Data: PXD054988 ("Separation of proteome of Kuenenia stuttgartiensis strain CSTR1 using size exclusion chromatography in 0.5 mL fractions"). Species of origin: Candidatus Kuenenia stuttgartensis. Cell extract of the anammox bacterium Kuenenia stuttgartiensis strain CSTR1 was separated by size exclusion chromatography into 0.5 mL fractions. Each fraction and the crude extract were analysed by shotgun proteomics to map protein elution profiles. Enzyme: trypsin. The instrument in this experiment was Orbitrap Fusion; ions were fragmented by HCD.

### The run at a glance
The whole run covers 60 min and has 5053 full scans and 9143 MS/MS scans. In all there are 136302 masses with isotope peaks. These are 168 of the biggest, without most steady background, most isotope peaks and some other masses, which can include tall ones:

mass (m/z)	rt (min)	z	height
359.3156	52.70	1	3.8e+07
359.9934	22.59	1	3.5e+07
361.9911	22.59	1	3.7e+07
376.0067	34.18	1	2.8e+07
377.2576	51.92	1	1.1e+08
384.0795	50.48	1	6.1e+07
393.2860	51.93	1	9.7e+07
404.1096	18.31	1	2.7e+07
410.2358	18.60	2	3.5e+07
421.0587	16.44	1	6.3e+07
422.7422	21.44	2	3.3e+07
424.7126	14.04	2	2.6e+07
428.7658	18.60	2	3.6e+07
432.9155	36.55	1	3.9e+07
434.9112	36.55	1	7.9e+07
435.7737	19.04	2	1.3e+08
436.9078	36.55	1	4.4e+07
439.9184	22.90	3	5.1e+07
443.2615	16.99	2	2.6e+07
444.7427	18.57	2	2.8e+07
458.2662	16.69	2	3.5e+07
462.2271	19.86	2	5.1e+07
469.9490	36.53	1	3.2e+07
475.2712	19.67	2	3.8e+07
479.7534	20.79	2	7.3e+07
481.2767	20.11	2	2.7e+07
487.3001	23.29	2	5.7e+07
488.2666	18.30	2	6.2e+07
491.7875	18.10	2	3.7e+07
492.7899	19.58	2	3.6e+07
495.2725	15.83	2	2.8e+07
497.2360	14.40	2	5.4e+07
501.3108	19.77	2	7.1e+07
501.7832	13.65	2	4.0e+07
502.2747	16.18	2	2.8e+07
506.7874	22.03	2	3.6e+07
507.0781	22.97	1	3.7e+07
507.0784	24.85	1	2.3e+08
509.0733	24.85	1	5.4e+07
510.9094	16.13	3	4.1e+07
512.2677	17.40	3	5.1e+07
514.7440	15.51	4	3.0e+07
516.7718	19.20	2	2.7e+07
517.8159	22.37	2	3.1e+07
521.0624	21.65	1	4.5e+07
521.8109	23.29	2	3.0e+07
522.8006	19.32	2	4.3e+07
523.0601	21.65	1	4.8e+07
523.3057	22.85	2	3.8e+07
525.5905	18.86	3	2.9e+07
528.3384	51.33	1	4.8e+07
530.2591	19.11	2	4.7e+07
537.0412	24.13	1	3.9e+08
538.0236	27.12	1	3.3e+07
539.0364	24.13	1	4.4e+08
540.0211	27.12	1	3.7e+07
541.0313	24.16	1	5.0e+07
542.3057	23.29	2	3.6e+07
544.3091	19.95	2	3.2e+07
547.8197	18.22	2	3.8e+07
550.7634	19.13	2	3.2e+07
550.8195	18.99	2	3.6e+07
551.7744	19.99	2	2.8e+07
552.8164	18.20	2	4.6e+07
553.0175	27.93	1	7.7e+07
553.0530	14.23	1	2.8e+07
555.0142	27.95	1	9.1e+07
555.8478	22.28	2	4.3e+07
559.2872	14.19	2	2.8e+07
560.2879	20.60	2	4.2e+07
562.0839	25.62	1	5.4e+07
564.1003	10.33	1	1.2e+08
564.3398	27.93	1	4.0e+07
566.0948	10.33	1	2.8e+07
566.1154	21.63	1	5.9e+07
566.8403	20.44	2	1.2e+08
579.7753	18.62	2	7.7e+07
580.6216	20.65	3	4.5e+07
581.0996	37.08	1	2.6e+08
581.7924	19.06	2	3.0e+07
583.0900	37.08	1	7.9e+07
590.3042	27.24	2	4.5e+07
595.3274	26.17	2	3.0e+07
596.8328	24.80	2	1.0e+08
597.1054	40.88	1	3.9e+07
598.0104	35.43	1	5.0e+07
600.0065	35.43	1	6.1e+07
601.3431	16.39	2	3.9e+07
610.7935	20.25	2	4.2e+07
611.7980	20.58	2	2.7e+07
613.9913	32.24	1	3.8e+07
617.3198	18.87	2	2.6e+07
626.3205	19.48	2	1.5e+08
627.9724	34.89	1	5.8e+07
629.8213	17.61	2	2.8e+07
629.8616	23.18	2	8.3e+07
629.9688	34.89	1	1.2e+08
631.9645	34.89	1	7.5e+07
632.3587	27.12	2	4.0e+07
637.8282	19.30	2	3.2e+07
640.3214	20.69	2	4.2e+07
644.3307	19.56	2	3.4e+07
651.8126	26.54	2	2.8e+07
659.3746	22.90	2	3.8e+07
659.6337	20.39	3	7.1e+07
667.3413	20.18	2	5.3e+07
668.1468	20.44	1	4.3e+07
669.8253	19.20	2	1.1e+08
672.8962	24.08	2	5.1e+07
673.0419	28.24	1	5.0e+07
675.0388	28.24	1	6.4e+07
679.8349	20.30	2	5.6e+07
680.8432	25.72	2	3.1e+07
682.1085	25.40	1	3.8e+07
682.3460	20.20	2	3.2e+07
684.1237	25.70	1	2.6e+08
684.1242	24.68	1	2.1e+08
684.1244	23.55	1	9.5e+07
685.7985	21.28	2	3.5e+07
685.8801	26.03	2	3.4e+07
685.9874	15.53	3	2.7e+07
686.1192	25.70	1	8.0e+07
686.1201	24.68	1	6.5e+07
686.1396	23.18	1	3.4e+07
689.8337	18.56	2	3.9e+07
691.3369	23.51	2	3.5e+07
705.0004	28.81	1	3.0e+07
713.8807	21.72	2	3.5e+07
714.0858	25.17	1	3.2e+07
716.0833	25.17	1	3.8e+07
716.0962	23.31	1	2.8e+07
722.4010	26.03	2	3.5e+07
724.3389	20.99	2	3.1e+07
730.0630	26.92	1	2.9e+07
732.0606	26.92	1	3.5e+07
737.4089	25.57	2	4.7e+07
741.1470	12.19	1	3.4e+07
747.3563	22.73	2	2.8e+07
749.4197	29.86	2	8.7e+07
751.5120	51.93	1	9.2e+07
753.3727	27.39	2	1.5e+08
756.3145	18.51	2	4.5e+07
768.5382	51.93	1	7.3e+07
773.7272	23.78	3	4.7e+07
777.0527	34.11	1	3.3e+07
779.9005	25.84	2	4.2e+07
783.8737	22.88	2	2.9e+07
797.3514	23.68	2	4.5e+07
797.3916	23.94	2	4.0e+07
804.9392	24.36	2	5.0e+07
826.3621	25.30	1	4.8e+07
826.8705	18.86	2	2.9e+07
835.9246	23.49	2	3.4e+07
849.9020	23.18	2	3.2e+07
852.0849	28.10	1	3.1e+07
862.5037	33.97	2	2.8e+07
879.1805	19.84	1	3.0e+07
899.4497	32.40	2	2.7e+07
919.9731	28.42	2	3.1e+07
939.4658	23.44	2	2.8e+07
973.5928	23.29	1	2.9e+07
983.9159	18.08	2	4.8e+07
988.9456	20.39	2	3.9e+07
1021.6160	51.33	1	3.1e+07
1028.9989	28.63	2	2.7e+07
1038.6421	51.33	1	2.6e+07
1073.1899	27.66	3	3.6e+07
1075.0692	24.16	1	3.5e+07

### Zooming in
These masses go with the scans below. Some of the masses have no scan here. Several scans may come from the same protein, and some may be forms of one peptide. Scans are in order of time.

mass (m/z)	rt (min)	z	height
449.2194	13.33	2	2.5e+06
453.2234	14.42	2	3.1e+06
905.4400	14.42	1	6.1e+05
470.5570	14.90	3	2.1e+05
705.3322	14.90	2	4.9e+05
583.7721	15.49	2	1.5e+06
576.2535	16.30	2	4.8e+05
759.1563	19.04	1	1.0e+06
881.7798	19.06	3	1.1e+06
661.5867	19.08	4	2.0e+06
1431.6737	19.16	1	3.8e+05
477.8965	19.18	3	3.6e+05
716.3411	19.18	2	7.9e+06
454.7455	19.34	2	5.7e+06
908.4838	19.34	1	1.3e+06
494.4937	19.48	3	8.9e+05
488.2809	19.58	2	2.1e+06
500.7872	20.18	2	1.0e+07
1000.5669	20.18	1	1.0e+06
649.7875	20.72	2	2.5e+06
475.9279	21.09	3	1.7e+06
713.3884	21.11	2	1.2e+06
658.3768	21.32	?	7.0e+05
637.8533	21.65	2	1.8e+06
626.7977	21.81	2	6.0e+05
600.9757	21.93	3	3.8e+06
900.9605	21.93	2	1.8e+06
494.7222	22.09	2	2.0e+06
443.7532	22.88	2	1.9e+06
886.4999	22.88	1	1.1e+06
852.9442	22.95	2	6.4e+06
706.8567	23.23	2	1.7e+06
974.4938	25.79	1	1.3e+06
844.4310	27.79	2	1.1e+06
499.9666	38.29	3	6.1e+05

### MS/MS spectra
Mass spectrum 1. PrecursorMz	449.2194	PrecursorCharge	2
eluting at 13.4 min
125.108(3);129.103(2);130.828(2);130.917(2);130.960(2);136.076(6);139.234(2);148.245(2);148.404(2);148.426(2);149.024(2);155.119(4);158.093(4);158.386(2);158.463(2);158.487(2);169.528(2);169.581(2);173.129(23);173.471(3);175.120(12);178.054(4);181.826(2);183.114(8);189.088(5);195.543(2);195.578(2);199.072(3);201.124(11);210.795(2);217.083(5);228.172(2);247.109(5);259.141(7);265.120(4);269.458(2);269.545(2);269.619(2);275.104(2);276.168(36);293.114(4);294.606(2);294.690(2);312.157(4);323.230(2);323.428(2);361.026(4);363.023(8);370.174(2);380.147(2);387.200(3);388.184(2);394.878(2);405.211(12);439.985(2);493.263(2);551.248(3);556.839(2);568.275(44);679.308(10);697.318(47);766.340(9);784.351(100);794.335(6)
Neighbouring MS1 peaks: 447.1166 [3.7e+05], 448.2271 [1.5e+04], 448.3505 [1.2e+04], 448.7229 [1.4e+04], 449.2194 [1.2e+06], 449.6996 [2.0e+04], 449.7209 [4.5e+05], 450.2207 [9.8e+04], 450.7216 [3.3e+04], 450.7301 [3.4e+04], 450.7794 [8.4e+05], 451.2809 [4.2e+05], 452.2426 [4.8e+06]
Top candidate: LSEYETR - 0.99
Protein: Putative diguanylate cyclase (KsCSTR_36420, A0A6G7GU86, Kuenenia stuttgartiensis)
Fragment assignments: 136.076 = imm. Y, 158.093 = y1-17, 173.129 = a2, 175.120 = y1, 183.114 = b2-18, 189.088 = SE-28 internal, 199.072 = SE-18 internal, 201.124 = b2, 217.083 = SE internal, 259.141 = y2-17, 265.120 = EY-28 internal, 275.104 = EY-18 internal, 276.168 = y2, 293.114 = EY internal, 312.157 = b3-18, 380.147 = SEY internal, 387.200 = y3-18, 388.184 = y3-17, 405.211 = y3, 551.248 = y4-17, 568.275 = y4, 679.308 = y5-18, 697.318 = y5, 766.340 = y6-18, 784.351 = y6

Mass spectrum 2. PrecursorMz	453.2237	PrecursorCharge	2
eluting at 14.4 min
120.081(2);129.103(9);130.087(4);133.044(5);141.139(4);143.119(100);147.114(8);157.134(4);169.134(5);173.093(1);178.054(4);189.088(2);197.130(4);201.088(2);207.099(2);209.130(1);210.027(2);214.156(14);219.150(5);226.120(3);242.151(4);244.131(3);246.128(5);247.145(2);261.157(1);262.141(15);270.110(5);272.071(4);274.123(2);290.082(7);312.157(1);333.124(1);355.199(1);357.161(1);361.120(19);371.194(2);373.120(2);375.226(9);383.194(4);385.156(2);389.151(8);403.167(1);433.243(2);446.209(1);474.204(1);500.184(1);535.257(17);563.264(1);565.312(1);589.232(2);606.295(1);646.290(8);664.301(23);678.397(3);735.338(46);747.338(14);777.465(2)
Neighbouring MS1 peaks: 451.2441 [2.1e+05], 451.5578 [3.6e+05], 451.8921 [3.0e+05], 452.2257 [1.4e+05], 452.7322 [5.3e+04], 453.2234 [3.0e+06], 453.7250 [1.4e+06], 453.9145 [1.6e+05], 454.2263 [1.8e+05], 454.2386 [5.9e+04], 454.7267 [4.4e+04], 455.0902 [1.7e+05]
Top candidate: IQEIC[Carbamidomethyl]DK - 0.85; something unlisted - 0.15
Protein: Radical SAM core domain-containing protein (kuste4178, Q1Q4J2, Kuenenia stuttgartiensis)
Fragment assignments: 129.103 = y1-18, 130.087 = y1-17, 133.044 = imm. C(cam), 147.114 = y1, 214.156 = a2, 242.151 = b2, 244.131 = y2-18, 262.141 = y2, 371.194 = b3, 385.156 = EIC[Carbamidomethyl]-18 internal, 389.151 = IC[Carbamidomethyl]D internal, 403.167 = EIC[Carbamidomethyl] internal, 535.257 = y4, 646.290 = y5-18, 664.301 = y5

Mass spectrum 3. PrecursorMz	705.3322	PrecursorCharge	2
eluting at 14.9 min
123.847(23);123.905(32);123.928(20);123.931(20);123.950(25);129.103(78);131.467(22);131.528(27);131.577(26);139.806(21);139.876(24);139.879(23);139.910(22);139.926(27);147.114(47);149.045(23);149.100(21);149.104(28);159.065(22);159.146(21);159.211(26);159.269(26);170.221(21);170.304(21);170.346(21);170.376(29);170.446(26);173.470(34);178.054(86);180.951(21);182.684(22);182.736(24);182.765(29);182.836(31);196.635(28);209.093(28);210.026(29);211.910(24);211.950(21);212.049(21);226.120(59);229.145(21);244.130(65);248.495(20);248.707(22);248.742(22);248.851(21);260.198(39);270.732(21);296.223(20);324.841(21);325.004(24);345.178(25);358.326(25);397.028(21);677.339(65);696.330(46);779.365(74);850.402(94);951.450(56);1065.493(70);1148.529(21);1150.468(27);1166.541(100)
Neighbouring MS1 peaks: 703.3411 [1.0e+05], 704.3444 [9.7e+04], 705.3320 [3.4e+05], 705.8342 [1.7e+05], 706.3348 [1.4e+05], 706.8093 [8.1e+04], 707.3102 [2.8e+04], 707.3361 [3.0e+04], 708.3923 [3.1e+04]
Top candidate: DKTNTAGSMDEIK - 0.99
Protein: Putative diguanylate cyclase (KsCSTR_36420, A0A6G7GU86, Kuenenia stuttgartiensis)
Fragment assignments: 129.103 = y1-18, 147.114 = y1, 226.120 = b2-18, 244.130 = b2, 260.198 = y2, 345.178 = b3, 696.330 = precursor-18^2, 779.365 = y7, 850.402 = y8, 951.450 = y9, 1065.493 = y10, 1148.529 = y11-18, 1150.468 = b11, 1166.541 = y11

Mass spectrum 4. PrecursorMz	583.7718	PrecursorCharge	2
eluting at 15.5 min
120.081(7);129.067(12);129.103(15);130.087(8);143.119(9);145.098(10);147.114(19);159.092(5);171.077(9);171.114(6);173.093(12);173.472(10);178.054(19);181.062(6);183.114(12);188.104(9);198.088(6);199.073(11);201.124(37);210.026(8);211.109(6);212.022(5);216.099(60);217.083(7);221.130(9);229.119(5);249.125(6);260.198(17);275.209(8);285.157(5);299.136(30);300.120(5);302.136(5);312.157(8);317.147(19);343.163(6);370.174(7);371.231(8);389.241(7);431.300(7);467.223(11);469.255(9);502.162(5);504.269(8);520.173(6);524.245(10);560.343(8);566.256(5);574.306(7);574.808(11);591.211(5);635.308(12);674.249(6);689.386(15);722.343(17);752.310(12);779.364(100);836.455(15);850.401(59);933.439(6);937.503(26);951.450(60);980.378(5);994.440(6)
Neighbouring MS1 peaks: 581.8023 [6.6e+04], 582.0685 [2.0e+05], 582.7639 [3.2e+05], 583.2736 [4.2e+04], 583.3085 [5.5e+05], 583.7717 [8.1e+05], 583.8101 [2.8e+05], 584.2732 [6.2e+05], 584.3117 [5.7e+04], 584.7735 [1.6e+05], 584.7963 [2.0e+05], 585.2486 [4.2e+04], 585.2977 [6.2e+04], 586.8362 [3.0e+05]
Against scan 3, this peptide measures about 243.12 Da lighter. Recurring here: scan 3's y1, y2, y7, y8 and y9.
Top candidate: TNTAGSMDEIK - 0.99
Protein: Putative diguanylate cyclase (KsCSTR_36420, A0A6G7GU86, Kuenenia stuttgartiensis)
Fragment assignments: 129.067 = AG internal, 129.103 = y1-18, 130.087 = y1-17, 145.098 = TA-28 internal, 147.114 = y1, 173.093 = TA internal, 188.104 = a2, 198.088 = b2-18, 199.073 = b2-17, 216.099 = b2, 260.198 = y2, 299.136 = b3-18, 300.120 = b3-17, 317.147 = b3, 370.174 = b4-18, 371.231 = y3-18, 389.241 = y3, 467.223 = y9-18^2, 504.269 = y4, 524.245 = y10-18^2, 635.308 = y5, 722.343 = y6, 779.364 = y7, 850.401 = y8, 933.439 = y9-18, 951.450 = y9

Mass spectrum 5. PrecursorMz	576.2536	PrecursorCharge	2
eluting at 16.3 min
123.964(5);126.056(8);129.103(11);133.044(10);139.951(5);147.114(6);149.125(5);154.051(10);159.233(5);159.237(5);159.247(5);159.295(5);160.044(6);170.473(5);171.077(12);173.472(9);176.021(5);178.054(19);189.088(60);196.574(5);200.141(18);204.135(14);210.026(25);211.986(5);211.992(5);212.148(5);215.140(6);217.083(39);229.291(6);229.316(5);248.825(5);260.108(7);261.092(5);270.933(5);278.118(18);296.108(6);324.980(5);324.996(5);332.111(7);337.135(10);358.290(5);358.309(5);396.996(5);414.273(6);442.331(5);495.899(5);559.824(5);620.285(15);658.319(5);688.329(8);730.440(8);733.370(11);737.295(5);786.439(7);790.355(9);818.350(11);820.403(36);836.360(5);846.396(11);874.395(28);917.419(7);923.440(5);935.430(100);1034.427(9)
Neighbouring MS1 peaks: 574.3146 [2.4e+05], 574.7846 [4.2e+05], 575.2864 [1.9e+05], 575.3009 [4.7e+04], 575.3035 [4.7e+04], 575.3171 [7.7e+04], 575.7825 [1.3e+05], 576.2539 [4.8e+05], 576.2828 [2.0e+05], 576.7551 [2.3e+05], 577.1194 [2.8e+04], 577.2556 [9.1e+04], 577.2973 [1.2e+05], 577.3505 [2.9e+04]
Top candidate: SEDSLRGEC[Carbamidomethyl]V - 0.99
Protein: Putative diguanylate cyclase (KsCSTR_36420, A0A6G7GU86, Kuenenia stuttgartiensis)
Fragment assignments: 133.044 = imm. C(cam), 189.088 = a2, 217.083 = b2, 260.108 = y2-18, 278.118 = y2, 332.111 = b3, 620.285 = y5, 688.329 = b6, 733.370 = y6, 820.403 = y7, 846.396 = a8, 874.395 = b8, 917.419 = y8-18, 935.430 = y8, 1034.427 = b9

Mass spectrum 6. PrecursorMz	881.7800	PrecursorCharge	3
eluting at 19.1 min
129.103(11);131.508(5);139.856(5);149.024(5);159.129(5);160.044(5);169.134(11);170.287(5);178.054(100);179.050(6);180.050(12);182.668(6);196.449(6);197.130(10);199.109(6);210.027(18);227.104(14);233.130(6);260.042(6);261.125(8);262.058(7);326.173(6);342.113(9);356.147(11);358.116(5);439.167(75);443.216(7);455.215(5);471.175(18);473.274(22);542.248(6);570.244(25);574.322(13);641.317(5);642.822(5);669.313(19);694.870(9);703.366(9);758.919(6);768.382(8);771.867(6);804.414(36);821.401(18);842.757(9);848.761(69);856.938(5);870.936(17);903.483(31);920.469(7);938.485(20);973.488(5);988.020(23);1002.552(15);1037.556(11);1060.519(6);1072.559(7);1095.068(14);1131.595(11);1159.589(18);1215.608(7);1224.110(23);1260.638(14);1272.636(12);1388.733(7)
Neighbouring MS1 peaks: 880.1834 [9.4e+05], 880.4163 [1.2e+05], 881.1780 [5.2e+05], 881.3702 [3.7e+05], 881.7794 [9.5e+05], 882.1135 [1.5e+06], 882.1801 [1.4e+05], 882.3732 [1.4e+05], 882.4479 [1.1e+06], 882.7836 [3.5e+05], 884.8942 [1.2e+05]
Top candidate: VPEEDVVTEEKKEEVVTETPSAAK - 0.99
Protein: Exported protein (KsCSTR_04920, Q1Q090, Kuenenia stuttgartiensis)
Fragment assignments: 129.103 = y1-18, 169.134 = a2, 197.130 = b2, 199.109 = TP internal, 227.104 = PE internal, 326.173 = b3, 356.147 = PEE internal, 443.216 = EDVV internal, 455.215 = b4, 471.175 = PEED internal, 473.274 = y5, 542.248 = a5, 570.244 = b5, 574.322 = y6, 641.317 = a6, 669.313 = b6, 694.870 = y13^2, 703.366 = y7, 758.919 = y14^2, 768.382 = b7, 804.414 = y8, 821.401 = b14^2, 848.761 = y23^3, 870.936 = b15^2, 903.483 = y9, 920.469 = b16^2, 938.485 = y17^2, 988.020 = y18^2, 1002.552 = y10, 1037.556 = y19^2, 1095.068 = y20^2, 1131.595 = y11, 1159.589 = y21^2, 1215.608 = y22-17^2, 1224.110 = y22^2, 1260.638 = y12, 1272.636 = y23^2, 1388.733 = y13

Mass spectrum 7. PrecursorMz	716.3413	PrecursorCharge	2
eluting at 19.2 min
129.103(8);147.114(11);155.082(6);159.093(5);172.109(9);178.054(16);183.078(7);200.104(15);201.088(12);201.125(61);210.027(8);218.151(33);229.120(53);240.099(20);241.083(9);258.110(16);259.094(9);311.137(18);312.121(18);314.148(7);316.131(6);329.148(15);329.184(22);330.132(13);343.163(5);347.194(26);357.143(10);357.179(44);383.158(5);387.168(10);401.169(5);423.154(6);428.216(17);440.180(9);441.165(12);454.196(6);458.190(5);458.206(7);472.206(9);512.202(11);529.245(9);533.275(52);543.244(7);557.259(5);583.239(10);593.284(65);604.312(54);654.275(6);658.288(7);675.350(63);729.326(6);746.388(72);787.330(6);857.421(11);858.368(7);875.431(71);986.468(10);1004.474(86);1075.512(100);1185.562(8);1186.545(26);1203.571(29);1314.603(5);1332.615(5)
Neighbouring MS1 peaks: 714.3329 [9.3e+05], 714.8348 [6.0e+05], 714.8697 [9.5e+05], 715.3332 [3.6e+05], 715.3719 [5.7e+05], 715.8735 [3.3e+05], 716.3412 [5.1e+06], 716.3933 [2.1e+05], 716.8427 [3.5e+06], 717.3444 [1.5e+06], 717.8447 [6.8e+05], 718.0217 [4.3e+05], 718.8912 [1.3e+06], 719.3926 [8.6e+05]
Top candidate: VEQAEEAAAWEAK - 0.99
Protein: Putative diguanylate cyclase (KsCSTR_36420, A0A6G7GU86, Kuenenia stuttgartiensis)
Fragment assignments: 129.103 = y1-18, 147.114 = y1, 159.093 = imm. W, 172.109 = QA-28 internal, 183.078 = AE-18 internal, 200.104 = QA internal, 201.088 = AE internal, 201.125 = a2, 218.151 = y2, 229.120 = b2, 240.099 = EQ-18 internal, 241.083 = EE-18 internal, 258.110 = EQ internal, 259.094 = EE internal, 311.137 = EQA-18 internal, 312.121 = AEE-18 internal, 316.131 = WE internal, 329.148 = EQA internal, 329.184 = a3, 330.132 = AEE internal, 343.163 = EAAA internal, 347.194 = y3, 357.179 = b3, 387.168 = AWE internal, 401.169 = AEEA internal, 428.216 = b4, 458.190 = EQAE internal, 458.206 = AAWE internal, 533.275 = y4, 557.259 = b5, 593.284 = y11-18^2, 604.312 = y5, 675.350 = y6, 746.388 = y7, 857.421 = y8-18, 875.431 = y8, 986.468 = y9-18, 1004.474 = y9, 1075.512 = y10, 1185.562 = y11-18, 1186.545 = y11-17, 1203.571 = y11, 1314.603 = y12-18, 1332.615 = y12

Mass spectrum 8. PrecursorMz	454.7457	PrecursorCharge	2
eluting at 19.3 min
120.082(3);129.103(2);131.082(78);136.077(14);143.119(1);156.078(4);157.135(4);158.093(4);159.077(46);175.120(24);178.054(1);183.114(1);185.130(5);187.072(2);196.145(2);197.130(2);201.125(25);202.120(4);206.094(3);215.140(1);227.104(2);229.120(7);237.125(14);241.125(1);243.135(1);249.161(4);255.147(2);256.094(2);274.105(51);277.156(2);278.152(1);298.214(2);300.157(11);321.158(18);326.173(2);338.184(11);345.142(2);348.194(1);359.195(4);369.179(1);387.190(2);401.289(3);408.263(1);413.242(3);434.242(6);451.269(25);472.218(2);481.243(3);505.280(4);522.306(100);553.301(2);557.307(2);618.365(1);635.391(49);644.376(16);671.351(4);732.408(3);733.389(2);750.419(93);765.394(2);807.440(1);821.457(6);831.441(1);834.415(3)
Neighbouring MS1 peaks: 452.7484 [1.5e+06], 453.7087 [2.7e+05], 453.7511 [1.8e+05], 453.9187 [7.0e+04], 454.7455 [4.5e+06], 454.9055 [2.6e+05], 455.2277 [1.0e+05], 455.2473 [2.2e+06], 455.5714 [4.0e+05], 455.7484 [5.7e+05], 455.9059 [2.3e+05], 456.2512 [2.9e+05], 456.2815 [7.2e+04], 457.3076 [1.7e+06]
Top candidate: SADIALYR - 0.99
Protein: Putative diguanylate cyclase (KsCSTR_36420, A0A6G7GU86, Kuenenia stuttgartiensis)
Fragment assignments: 131.082 = a2, 136.077 = imm. Y, 157.135 = IA-28 internal, 158.093 = y1-17, 159.077 = b2, 175.120 = y1, 185.130 = IA internal, 187.072 = AD internal, 201.125 = DI-28 internal, 229.120 = DI internal, 249.161 = LY-28 internal, 256.094 = b3-18, 274.105 = b3, 277.156 = LY internal, 298.214 = IAL internal, 300.157 = ADI internal, 321.158 = y2-17, 338.184 = y2, 348.194 = ALY internal, 359.195 = a4, 369.179 = b4-18, 387.190 = b4, 413.242 = DIAL internal, 434.242 = y3-17, 451.269 = y3, 505.280 = y4-17, 522.306 = y4, 553.301 = b6-18, 618.365 = y5-17, 635.391 = y5, 732.408 = y6-18, 733.389 = y6-17, 750.419 = y6, 821.457 = y7

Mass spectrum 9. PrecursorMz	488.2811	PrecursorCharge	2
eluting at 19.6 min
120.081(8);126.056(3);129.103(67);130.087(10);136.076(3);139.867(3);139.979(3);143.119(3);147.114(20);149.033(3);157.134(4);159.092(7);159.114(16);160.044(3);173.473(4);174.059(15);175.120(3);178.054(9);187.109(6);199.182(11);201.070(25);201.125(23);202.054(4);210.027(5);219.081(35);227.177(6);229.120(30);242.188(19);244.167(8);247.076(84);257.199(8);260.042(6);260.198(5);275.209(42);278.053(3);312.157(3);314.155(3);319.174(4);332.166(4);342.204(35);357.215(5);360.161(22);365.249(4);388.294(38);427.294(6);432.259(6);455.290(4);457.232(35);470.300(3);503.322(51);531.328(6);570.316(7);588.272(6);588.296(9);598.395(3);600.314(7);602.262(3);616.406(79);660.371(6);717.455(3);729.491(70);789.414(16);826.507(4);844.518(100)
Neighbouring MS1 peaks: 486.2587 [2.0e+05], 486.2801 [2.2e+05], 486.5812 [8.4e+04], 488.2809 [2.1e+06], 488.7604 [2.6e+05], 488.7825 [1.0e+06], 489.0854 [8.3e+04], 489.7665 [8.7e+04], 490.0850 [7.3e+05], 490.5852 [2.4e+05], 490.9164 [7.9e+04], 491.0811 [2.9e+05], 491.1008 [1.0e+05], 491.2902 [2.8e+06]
Top candidate: MDIIEKVK - 0.65; MDIIEVKK - 0.25; something unlisted - 0.10
Two adjacent residues could be the other way round.
Protein: Biotin carboxyl carrier protein of acetyl-CoA carboxylase (accB, Q1Q0S2, Kuenenia stuttgartiensis), if the peptide is right
Fragment assignments (top candidate): 129.103 = y1-18, 130.087 = y1-17, 147.114 = y1, 199.182 = II-28 internal, 201.125 = DI-28 internal, 219.081 = a2, 227.177 = II internal, 229.120 = DI internal, 247.076 = b2, 332.166 = a3, 342.204 = DII internal, 357.215 = EKV internal, 360.161 = b3, 365.249 = y6^2, 470.300 = IEKV internal, 503.322 = y4, 598.395 = y5-18, 616.406 = y5, 729.491 = y6, 826.507 = y7-18, 844.518 = y7

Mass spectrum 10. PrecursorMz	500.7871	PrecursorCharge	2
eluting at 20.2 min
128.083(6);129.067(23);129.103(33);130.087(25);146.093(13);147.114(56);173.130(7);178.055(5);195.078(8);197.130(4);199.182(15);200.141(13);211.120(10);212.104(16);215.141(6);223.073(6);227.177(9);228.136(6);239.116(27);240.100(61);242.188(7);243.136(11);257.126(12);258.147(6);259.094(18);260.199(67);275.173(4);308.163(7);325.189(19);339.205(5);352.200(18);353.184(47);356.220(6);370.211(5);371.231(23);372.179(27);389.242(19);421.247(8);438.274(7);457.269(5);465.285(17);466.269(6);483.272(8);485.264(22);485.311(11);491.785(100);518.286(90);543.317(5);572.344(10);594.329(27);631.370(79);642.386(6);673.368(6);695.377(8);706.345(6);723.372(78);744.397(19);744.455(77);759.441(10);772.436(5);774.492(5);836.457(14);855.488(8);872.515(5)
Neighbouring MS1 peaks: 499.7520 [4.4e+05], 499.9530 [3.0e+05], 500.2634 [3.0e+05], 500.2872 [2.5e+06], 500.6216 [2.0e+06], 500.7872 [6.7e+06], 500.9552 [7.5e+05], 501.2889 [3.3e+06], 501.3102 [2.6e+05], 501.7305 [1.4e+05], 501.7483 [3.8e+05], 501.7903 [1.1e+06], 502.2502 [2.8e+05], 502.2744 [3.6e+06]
Top candidate: QQLIEEIK - 0.99
Protein: Putative diguanylate cyclase (KsCSTR_36420, A0A6G7GU86, Kuenenia stuttgartiensis)
Fragment assignments: 129.103 = y1-18, 130.087 = y1-17, 147.114 = y1, 199.182 = LI-28 internal, 215.141 = IE-28 internal, 227.177 = LI internal, 239.116 = b2-18, 240.100 = b2-17, 242.188 = y2-18, 243.136 = IE internal, 257.126 = b2, 259.094 = EE internal, 260.199 = y2, 352.200 = b3-18, 353.184 = b3-17, 356.220 = LIE internal, 370.211 = b3, 371.231 = y3-18, 372.179 = IEE internal, 389.242 = y3, 465.285 = b4-18, 466.269 = b4-17, 485.264 = LIEE internal, 491.785 = precursor-18^2, 518.286 = y4, 594.329 = b5-18, 631.370 = y5, 723.372 = b6-18, 744.455 = y6, 836.457 = b7-18, 855.488 = y7-17, 872.515 = y7

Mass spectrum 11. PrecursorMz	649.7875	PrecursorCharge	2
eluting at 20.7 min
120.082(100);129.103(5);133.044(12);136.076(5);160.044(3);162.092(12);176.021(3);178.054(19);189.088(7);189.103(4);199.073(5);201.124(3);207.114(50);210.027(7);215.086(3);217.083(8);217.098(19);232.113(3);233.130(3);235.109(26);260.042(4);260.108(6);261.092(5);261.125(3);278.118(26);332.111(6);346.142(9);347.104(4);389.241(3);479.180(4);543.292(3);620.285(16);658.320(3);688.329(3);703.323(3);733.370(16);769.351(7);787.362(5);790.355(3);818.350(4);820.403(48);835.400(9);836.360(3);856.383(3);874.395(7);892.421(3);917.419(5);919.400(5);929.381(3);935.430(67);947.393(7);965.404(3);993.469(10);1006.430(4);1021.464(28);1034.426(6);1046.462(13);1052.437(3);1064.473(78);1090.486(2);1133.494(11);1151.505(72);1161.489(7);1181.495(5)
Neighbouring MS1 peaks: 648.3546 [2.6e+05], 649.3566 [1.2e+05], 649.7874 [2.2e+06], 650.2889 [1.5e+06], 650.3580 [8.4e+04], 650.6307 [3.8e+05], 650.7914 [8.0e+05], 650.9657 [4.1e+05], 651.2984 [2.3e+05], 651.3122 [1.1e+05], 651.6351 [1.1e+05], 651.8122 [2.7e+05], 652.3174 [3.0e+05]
Compared with scan 5, the neutral mass is about 147.07 Da heavier. Shared peaks include scan 5's y2, y5, y6, y7 and y8. Shifted by that mass: that scan's b3 to 479.180 (b4 here), b6 to 835.400 (b7 here), b8 to 1021.464 (b9 here), b9 to 1181.495 (b10 here).
Top candidate: FSEDSLRGEC[Carbamidomethyl]V - 0.99
Protein: Putative diguanylate cyclase (KsCSTR_36420, A0A6G7GU86, Kuenenia stuttgartiensis)
Fragment assignments: 120.082 = imm. F, 133.044 = imm. C(cam), 189.088 = SE-28 internal, 199.073 = SE-18 internal, 201.124 = SL internal, 207.114 = a2, 217.083 = SE internal, 217.098 = b2-18, 235.109 = b2, 260.108 = y2-18, 278.118 = y2, 332.111 = SED internal, 346.142 = b3-18, 347.104 = GEC[Carbamidomethyl] internal, 479.180 = b4, 620.285 = y5, 733.370 = y6, 820.403 = y7, 835.400 = b7, 892.421 = b8, 917.419 = y8-18, 935.430 = y8, 993.469 = a9, 1021.464 = b9, 1046.462 = y9-18, 1064.473 = y9, 1133.494 = y10-18, 1151.505 = y10, 1181.495 = b10

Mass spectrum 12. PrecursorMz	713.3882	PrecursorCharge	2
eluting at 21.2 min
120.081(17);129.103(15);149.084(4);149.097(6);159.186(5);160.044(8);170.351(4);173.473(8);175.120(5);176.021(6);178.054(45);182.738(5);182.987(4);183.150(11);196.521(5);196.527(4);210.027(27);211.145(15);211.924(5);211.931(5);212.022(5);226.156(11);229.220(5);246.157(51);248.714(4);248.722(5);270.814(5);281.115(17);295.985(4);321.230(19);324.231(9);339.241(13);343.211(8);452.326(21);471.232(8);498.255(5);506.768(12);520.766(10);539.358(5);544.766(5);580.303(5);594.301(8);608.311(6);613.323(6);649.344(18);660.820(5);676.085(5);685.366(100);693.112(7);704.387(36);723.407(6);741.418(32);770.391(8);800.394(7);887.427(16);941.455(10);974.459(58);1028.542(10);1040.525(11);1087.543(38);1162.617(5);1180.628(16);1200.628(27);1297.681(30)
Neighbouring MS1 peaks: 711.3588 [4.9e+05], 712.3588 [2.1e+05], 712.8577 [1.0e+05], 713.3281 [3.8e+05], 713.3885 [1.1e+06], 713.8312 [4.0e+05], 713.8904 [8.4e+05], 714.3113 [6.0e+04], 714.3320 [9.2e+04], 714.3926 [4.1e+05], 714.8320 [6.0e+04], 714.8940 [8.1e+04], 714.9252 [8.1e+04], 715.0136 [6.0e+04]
Top candidate: KPLLSSDPLNDAR - 0.99
Protein: Putative diguanylate cyclase (KsCSTR_36420, A0A6G7GU86, Kuenenia stuttgartiensis)
Fragment assignments: 175.120 = y1, 183.150 = PL-28 internal, 211.145 = PL internal, 226.156 = b2, 246.157 = y2, 321.230 = b3-18, 324.231 = PLL internal, 339.241 = b3, 452.326 = b4, 539.358 = b5, 613.323 = PLLSSD internal, 649.344 = y12^2, 685.366 = y6, 704.387 = precursor-18^2, 723.407 = b7-18, 741.418 = b7, 800.394 = y7, 887.427 = y8, 974.459 = y9, 1087.543 = y10, 1162.617 = b11-18, 1180.628 = b11, 1200.628 = y11, 1297.681 = y12

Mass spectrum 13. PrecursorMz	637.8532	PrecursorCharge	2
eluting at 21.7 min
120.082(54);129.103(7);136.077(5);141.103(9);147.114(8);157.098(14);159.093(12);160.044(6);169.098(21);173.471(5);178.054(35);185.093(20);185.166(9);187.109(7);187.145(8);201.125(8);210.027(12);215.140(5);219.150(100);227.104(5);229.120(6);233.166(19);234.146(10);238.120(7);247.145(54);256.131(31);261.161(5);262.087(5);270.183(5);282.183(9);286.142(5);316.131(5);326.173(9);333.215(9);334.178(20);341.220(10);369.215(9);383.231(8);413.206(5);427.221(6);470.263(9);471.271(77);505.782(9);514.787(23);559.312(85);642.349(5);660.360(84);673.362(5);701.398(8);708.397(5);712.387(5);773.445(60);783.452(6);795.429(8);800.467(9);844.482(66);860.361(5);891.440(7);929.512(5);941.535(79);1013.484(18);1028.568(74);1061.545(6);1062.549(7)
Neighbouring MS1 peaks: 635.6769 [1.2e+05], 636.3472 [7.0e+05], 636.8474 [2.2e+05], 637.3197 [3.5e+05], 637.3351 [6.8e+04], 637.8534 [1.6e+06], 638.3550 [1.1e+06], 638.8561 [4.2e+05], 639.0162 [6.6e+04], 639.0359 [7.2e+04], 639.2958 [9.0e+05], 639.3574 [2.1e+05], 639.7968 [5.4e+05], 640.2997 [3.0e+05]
Top candidate: FVSPAITPEVSK - 0.99
Protein: Putative diguanylate cyclase (KsCSTR_36420, A0A6G7GU86, Kuenenia stuttgartiensis)
Fragment assignments: 120.082 = imm. F, 129.103 = y1-18, 141.103 = PA-28 internal, 147.114 = y1, 157.098 = SP-28 internal, 169.098 = PA internal, 185.093 = SP internal, 187.109 = VS internal, 187.145 = IT-28 internal, 201.125 = EV-28 internal, 215.140 = IT internal, 219.150 = a2, 227.104 = PE internal, 229.120 = EV internal, 234.146 = y2, 238.120 = SPA-18 internal, 247.145 = b2, 256.131 = SPA internal, 282.183 = PAI internal, 326.173 = PEV internal, 333.215 = y3, 334.178 = b3, 369.215 = SPAI internal, 383.231 = PAIT internal, 413.206 = PEVS internal, 427.221 = TPEV internal, 471.271 = y9^2, 505.782 = y10-18^2, 514.787 = y10^2, 559.312 = y5, 642.349 = y6-18, 660.360 = y6, 773.445 = y7, 844.482 = y8, 941.535 = y9, 1028.568 = y10

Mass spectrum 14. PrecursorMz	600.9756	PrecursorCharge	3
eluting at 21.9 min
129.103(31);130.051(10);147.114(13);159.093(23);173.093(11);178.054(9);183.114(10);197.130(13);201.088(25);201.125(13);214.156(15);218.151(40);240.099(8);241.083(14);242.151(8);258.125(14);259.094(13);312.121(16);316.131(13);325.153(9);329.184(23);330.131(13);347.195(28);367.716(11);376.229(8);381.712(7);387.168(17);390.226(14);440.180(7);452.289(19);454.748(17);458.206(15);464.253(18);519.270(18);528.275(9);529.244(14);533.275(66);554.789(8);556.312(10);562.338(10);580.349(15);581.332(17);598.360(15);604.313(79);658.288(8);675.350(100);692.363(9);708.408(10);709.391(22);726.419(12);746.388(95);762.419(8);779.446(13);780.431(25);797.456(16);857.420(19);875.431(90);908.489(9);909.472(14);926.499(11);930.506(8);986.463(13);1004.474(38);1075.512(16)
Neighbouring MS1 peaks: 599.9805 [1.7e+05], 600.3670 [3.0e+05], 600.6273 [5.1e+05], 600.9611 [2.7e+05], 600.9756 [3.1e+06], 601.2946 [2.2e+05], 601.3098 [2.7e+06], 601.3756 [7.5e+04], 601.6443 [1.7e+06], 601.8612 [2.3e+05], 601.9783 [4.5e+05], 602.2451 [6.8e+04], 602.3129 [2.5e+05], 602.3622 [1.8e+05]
Compared with scan 7, this peptide measures about 369.24 Da heavier. The peaks in common include scan 7's y3, y4, y5, y6, y7, y8, y9 and y10. Shifted by that mass: scan 7's b2 to 598.360 (b5 here), b3 to 726.419 (b6 here), b4 to 797.456 (b7 here), b5 to 926.499 (b8 here).
Top candidate: QLKVEQAEEAAAWEAK - 0.99
Protein: Putative diguanylate cyclase (KsCSTR_36420, A0A6G7GU86, Kuenenia stuttgartiensis)
Fragment assignments: 129.103 = y1-18, 147.114 = y1, 159.093 = imm. W, 173.093 = AE-28 internal, 201.088 = AE internal, 201.125 = y2-17, 214.156 = a2, 218.151 = y2, 241.083 = EE-18 internal, 242.151 = b2, 258.125 = AW internal, 259.094 = EE internal, 312.121 = AEE-18 internal, 316.131 = WE internal, 329.184 = y3-18, 330.131 = AEE internal, 347.195 = y3, 387.168 = AWE internal, 390.226 = b7-18^2, 452.289 = b4-17, 454.748 = b8-18^2, 458.206 = AAWE internal, 519.270 = b9-18^2, 528.275 = b9^2, 533.275 = y4, 554.789 = b10-18^2, 580.349 = b5-18, 581.332 = b5-17, 598.360 = b5, 604.313 = y5, 675.350 = y6, 708.408 = b6-18, 709.391 = b6-17, 726.419 = b6, 746.388 = y7, 779.446 = b7-18, 780.431 = b7-17, 797.456 = b7, 857.420 = y8-18, 875.431 = y8, 908.489 = b8-18, 909.472 = b8-17, 926.499 = b8, 986.463 = y9-18, 1004.474 = y9, 1075.512 = y10

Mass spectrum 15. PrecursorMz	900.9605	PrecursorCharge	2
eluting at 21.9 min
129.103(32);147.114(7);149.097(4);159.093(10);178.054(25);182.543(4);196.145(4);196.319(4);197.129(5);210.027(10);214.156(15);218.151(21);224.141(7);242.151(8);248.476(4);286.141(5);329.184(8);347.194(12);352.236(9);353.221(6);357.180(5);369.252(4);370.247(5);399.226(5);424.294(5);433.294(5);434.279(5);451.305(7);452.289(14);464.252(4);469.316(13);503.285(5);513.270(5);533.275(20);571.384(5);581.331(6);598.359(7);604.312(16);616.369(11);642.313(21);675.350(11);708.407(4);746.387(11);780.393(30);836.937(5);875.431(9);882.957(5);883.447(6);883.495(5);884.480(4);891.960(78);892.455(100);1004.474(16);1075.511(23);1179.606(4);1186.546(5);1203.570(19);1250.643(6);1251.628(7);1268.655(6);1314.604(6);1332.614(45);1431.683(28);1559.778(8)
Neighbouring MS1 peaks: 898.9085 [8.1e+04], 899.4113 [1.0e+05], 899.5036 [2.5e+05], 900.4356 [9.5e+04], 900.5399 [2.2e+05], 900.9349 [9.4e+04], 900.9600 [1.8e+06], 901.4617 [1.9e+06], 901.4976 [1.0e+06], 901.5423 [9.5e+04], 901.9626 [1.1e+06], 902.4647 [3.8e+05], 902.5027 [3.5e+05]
The same neutral mass as scan 14, in a different charge state and at about the same time. The peaks in common include that scan's y3, y4, y5, y6, y7, y8, y9 and y10.
Top candidate: QLKVEQAEEAAAWEAK - 0.99
Protein: Putative diguanylate cyclase (KsCSTR_36420, A0A6G7GU86, Kuenenia stuttgartiensis)
Fragment assignments: 129.103 = y1-18, 147.114 = y1, 159.093 = imm. W, 214.156 = a2, 218.151 = y2, 224.141 = b2-18, 242.151 = b2, 329.184 = y3-18, 347.194 = y3, 352.236 = b3-18, 353.221 = b3-17, 357.180 = VEQ internal, 370.247 = b3, 451.305 = b4-18, 452.289 = b4-17, 469.316 = b4, 533.275 = y4, 581.331 = b5-17, 598.359 = b5, 604.312 = y5, 675.350 = y6, 708.407 = b6-18, 746.387 = y7, 780.393 = y14^2, 836.937 = y15^2, 875.431 = y8, 891.960 = precursor-18^2, 892.455 = precursor-17^2, 1004.474 = y9, 1075.511 = y10, 1179.606 = b11-18, 1186.546 = y11-17, 1203.570 = y11, 1250.643 = b12-18, 1251.628 = b12-17, 1268.655 = b12, 1314.604 = y12-18, 1332.614 = y12, 1431.683 = y13, 1559.778 = y14

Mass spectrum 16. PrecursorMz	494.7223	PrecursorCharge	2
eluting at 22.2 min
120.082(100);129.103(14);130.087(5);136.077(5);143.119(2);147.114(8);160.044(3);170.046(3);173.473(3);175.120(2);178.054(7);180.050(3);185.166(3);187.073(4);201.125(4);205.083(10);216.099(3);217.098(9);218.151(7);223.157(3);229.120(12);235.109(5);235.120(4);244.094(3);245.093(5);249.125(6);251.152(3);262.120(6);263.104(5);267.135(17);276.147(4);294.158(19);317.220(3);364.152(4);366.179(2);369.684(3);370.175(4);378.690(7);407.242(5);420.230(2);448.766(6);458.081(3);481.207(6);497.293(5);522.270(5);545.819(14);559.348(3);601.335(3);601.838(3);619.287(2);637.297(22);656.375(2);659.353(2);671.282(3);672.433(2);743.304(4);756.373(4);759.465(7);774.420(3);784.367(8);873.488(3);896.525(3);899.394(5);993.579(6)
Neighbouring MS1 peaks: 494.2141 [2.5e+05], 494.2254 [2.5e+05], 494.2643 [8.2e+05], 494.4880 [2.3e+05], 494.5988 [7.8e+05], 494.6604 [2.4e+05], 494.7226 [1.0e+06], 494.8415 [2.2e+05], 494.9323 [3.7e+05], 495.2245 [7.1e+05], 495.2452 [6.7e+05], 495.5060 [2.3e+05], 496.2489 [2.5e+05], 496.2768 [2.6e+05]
Top candidate: no reliable match

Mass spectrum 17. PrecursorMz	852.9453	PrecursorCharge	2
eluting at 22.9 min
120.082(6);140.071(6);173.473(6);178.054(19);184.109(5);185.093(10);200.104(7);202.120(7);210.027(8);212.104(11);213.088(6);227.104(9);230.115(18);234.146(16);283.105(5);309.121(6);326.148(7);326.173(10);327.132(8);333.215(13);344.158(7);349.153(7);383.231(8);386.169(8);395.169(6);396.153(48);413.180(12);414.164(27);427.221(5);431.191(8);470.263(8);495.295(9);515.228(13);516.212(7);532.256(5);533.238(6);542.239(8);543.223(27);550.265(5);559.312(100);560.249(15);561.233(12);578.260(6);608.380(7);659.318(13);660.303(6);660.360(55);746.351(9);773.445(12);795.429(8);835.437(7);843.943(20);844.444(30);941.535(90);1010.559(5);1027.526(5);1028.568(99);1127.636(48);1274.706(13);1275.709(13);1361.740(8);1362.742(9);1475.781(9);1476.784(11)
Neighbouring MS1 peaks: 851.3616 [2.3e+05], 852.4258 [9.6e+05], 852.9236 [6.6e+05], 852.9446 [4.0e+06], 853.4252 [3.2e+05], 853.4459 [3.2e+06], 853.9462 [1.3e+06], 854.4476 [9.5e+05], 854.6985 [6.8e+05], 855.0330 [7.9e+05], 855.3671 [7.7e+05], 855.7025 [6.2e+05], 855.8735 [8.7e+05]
Compared with scan 13, this peptide measures about 430.18 Da heavier. Recurring here: scan 13's y2, y3, y5, y6, y7, y9 and y10.
Top candidate: QTNSFVSPAITPEVSK - 0.99
Protein: Putative diguanylate cyclase (KsCSTR_36420, A0A6G7GU86, Kuenenia stuttgartiensis)
Fragment assignments: 120.082 = imm. F, 185.093 = SP internal, 202.120 = a2, 212.104 = b2-18, 213.088 = b2-17, 227.104 = PE internal, 230.115 = b2, 234.146 = y2, 326.148 = b3-18, 326.173 = PEV internal, 327.132 = b3-17, 333.215 = y3, 344.158 = b3, 349.153 = NSF internal, 383.231 = PAIT internal, 413.180 = b4-18, 414.164 = b4-17, 427.221 = TPEV internal, 431.191 = b4, 550.265 = a5, 559.312 = y5, 560.249 = b5-18, 561.233 = b5-17, 578.260 = b5, 659.318 = b6-18, 660.303 = b6-17, 660.360 = y6, 746.351 = b7-18, 773.445 = y7, 843.943 = precursor-18^2, 844.444 = precursor-18^2+i, 941.535 = y9, 1010.559 = y10-18, 1027.526 = b10-18, 1028.568 = y10, 1127.636 = y11, 1274.706 = y12, 1275.709 = y12+i, 1361.740 = y13, 1362.742 = y13+i, 1475.781 = y14, 1476.784 = y14+i

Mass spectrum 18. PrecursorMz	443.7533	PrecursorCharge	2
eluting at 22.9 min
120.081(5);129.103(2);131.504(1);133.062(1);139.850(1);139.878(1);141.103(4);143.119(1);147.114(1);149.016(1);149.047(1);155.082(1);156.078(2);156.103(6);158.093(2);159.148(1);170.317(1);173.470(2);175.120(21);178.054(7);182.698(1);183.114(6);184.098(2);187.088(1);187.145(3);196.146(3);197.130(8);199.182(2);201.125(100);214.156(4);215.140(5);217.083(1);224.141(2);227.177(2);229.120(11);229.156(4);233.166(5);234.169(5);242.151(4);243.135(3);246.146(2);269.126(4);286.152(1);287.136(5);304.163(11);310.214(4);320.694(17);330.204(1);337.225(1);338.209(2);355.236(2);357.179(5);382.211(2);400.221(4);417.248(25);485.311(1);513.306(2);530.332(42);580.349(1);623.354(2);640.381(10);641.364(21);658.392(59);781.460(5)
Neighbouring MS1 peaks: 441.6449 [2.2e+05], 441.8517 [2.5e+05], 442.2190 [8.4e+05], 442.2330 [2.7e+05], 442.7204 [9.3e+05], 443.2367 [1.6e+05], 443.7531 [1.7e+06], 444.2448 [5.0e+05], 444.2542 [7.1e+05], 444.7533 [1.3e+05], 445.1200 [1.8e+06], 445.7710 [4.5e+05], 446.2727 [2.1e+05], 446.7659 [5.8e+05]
Top candidate: DIQLLER - 0.95
Protein: Putative diguanylate cyclase (KsCSTR_36420, A0A6G7GU86, Kuenenia stuttgartiensis)
Fragment assignments: 158.093 = y1-17, 175.120 = y1, 199.182 = LL-28 internal, 201.125 = a2, 214.156 = IQ-28 internal, 215.140 = LE-28 internal, 227.177 = LL internal, 229.120 = b2, 242.151 = IQ internal, 243.135 = LE internal, 286.152 = y2-18, 287.136 = y2-17, 304.163 = y2, 320.694 = y5-18^2, 355.236 = IQL internal, 357.179 = b3, 400.221 = y3-17, 417.248 = y3, 513.306 = y4-17, 530.332 = y4, 640.381 = y5-18, 641.364 = y5-17, 658.392 = y5

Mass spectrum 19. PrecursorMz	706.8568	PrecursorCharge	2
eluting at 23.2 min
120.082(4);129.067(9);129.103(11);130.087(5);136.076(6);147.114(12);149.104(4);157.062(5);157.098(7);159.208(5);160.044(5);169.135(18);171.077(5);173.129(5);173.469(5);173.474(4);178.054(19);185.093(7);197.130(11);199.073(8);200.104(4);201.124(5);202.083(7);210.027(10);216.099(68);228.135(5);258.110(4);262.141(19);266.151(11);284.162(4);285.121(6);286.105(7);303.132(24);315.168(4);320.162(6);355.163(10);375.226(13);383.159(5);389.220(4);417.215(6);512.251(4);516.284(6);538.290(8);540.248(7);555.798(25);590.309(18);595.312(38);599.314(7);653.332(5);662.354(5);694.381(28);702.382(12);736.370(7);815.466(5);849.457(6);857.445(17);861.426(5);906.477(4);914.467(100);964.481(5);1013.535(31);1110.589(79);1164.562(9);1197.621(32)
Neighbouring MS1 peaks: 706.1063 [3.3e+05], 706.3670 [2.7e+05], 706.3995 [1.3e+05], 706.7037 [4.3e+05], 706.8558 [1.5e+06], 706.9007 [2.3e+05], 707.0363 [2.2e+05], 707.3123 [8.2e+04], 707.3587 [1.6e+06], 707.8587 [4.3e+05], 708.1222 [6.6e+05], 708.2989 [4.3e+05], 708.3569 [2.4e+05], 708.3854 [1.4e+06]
Top candidate: TNSPVGYVGYIDK - 0.99
Protein: Putative diguanylate cyclase (KsCSTR_36420, A0A6G7GU86, Kuenenia stuttgartiensis)
Fragment assignments: 129.103 = y1-18, 130.087 = y1-17, 136.076 = imm. Y, 147.114 = y1, 157.098 = VG internal, 169.135 = PV-28 internal, 185.093 = SP internal, 197.130 = PV internal, 199.073 = b2-17, 202.083 = NS internal, 216.099 = b2, 262.141 = y2, 266.151 = SPV-18 internal, 284.162 = SPV internal, 285.121 = b3-18, 286.105 = b3-17, 303.132 = b3, 320.162 = VGY internal, 375.226 = y3, 383.159 = b4-17, 417.215 = PVGY internal, 516.284 = PVGYV internal, 538.290 = y4, 555.798 = y10^2, 590.309 = y11-18^2, 595.312 = y5, 599.314 = y11^2, 694.381 = y6, 857.445 = y7, 914.467 = y8, 1013.535 = y9, 1110.589 = y10, 1197.621 = y11

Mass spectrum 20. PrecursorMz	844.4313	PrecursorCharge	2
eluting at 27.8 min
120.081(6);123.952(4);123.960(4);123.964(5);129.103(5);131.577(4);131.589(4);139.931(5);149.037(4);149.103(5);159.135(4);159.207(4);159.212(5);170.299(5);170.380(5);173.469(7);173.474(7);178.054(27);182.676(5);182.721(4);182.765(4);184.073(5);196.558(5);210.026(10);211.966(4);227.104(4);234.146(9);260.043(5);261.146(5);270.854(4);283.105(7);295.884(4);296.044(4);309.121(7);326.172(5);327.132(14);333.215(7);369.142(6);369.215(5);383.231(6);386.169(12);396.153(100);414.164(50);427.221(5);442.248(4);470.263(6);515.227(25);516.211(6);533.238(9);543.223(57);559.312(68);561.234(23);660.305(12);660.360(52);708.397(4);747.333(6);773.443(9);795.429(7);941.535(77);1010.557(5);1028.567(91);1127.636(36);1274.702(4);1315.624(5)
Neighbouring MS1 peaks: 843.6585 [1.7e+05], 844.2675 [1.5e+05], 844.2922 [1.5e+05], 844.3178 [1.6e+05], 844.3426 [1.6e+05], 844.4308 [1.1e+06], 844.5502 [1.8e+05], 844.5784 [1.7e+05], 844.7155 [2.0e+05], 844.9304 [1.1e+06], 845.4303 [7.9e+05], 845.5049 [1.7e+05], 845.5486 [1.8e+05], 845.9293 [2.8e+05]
Against scan 17, the neutral mass is about 17.03 Da lighter. The peaks in common include that scan's y3, y5, y6, y7, y9, y10, y11 and y12. Moved by the same mass: scan 17's b3 to 327.132, b4 to 414.164, b5 to 561.234.
Top candidate: [Gln->pyro-Glu]-QTNSFVSPAITPEVSK - 0.99
Protein: Putative diguanylate cyclase (KsCSTR_36420, A0A6G7GU86, Kuenenia stuttgartiensis)
Fragment assignments: 120.081 = imm. F, 129.103 = y1-18, 227.104 = PE internal, 234.146 = y2, 309.121 = b3-18, 326.172 = PEV internal, 327.132 = b3, 333.215 = y3, 369.215 = SPAI internal, 383.231 = PAIT internal, 386.169 = a4, 396.153 = b4-18, 414.164 = b4, 427.221 = TPEV internal, 533.238 = a5, 543.223 = b5-18, 559.312 = y5, 561.234 = b5, 660.305 = b6, 660.360 = y6, 747.333 = b7, 773.443 = y7, 941.535 = y9, 1010.557 = y10-18, 1028.567 = y10, 1127.636 = y11, 1274.702 = y12

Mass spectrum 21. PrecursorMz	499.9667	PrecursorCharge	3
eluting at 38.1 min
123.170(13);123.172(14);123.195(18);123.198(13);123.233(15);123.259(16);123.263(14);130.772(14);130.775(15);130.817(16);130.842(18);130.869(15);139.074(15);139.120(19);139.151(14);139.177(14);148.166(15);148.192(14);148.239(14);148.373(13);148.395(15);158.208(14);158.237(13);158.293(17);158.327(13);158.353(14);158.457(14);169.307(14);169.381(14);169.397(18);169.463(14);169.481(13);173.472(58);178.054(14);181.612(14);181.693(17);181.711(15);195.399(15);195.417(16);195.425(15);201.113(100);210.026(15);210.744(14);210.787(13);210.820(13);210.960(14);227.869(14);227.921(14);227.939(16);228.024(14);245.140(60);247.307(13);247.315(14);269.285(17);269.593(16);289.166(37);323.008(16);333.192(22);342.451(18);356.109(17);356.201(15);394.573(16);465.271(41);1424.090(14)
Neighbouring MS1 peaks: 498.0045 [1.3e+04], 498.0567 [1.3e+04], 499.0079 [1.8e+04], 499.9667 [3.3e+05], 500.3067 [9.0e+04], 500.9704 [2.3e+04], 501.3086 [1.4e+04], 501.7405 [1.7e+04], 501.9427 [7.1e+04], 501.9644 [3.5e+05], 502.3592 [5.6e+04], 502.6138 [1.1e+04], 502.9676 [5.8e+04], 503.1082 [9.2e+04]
Top candidate: unknown

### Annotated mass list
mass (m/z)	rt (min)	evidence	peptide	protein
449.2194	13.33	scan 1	LSEYETR	Putative diguanylate cyclase (A0A6G7GU86)
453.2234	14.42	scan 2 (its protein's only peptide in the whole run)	IQEIC[Carbamidomethyl]DK	Radical SAM core domain-containing protein (Q1Q4J2) (rests on one peptide)
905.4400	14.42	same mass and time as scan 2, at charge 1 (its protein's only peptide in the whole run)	IQEIC[Carbamidomethyl]DK	Radical SAM core domain-containing protein (Q1Q4J2) (rests on one peptide)
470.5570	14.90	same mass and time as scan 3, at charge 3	DKTNTAGSMDEIK	Putative diguanylate cyclase (A0A6G7GU86)
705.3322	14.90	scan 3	DKTNTAGSMDEIK	Putative diguanylate cyclase (A0A6G7GU86)
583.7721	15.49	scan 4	TNTAGSMDEIK	Putative diguanylate cyclase (A0A6G7GU86)
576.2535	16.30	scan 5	SEDSLRGEC[Carbamidomethyl]V	Putative diguanylate cyclase (A0A6G7GU86)
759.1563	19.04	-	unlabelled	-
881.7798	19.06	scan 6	VPEEDVVTEEKKEEVVTETPSAAK	Exported protein (Q1Q090)
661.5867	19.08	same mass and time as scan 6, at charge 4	VPEEDVVTEEKKEEVVTETPSAAK	Exported protein (Q1Q090)
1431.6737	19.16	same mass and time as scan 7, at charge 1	VEQAEEAAAWEAK	Putative diguanylate cyclase (A0A6G7GU86)
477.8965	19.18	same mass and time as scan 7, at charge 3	VEQAEEAAAWEAK	Putative diguanylate cyclase (A0A6G7GU86)
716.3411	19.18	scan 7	VEQAEEAAAWEAK	Putative diguanylate cyclase (A0A6G7GU86)
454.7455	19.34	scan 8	SADIALYR	Putative diguanylate cyclase (A0A6G7GU86)
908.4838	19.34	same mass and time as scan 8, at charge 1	SADIALYR	Putative diguanylate cyclase (A0A6G7GU86)
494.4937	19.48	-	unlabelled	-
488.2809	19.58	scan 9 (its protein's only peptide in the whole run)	MDIIEKVK (uncertain)	accB, if the peptide is right (rests on one peptide)
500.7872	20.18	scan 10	QQLIEEIK	Putative diguanylate cyclase (A0A6G7GU86)
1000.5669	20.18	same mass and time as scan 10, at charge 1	QQLIEEIK	Putative diguanylate cyclase (A0A6G7GU86)
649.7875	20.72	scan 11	FSEDSLRGEC[Carbamidomethyl]V	Putative diguanylate cyclase (A0A6G7GU86)
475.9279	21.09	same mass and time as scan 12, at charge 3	KPLLSSDPLNDAR	Putative diguanylate cyclase (A0A6G7GU86)
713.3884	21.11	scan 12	KPLLSSDPLNDAR	Putative diguanylate cyclase (A0A6G7GU86)
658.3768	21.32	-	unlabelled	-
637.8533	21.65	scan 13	FVSPAITPEVSK	Putative diguanylate cyclase (A0A6G7GU86)
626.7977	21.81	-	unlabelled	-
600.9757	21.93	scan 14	QLKVEQAEEAAAWEAK	Putative diguanylate cyclase (A0A6G7GU86)
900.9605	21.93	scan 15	QLKVEQAEEAAAWEAK	Putative diguanylate cyclase (A0A6G7GU86)
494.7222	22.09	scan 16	unlabelled	-
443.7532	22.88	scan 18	DIQLLER	Putative diguanylate cyclase (A0A6G7GU86)
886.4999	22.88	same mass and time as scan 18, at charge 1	DIQLLER	Putative diguanylate cyclase (A0A6G7GU86)
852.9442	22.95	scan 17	QTNSFVSPAITPEVSK	Putative diguanylate cyclase (A0A6G7GU86)
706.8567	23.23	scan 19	TNSPVGYVGYIDK	Putative diguanylate cyclase (A0A6G7GU86)
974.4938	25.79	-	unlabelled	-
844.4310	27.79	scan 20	[Gln->pyro-Glu]-QTNSFVSPAITPEVSK	Putative diguanylate cyclase (A0A6G7GU86)
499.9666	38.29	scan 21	unlabelled	-

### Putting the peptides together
- Scans 1, 3, 4, 5, 7, 8, 10, 11, 12, 13, 14, 15, 17, 18, 19 and 20: 14 peptides of Putative diguanylate cyclase (KsCSTR_36420, A0A6G7GU86, Kuenenia stuttgartiensis). These scans cover residues 5-17, 20-27, 33-55, 89-117, 143-155, 197-203, 367-374 and 388-398 of its 398 residues.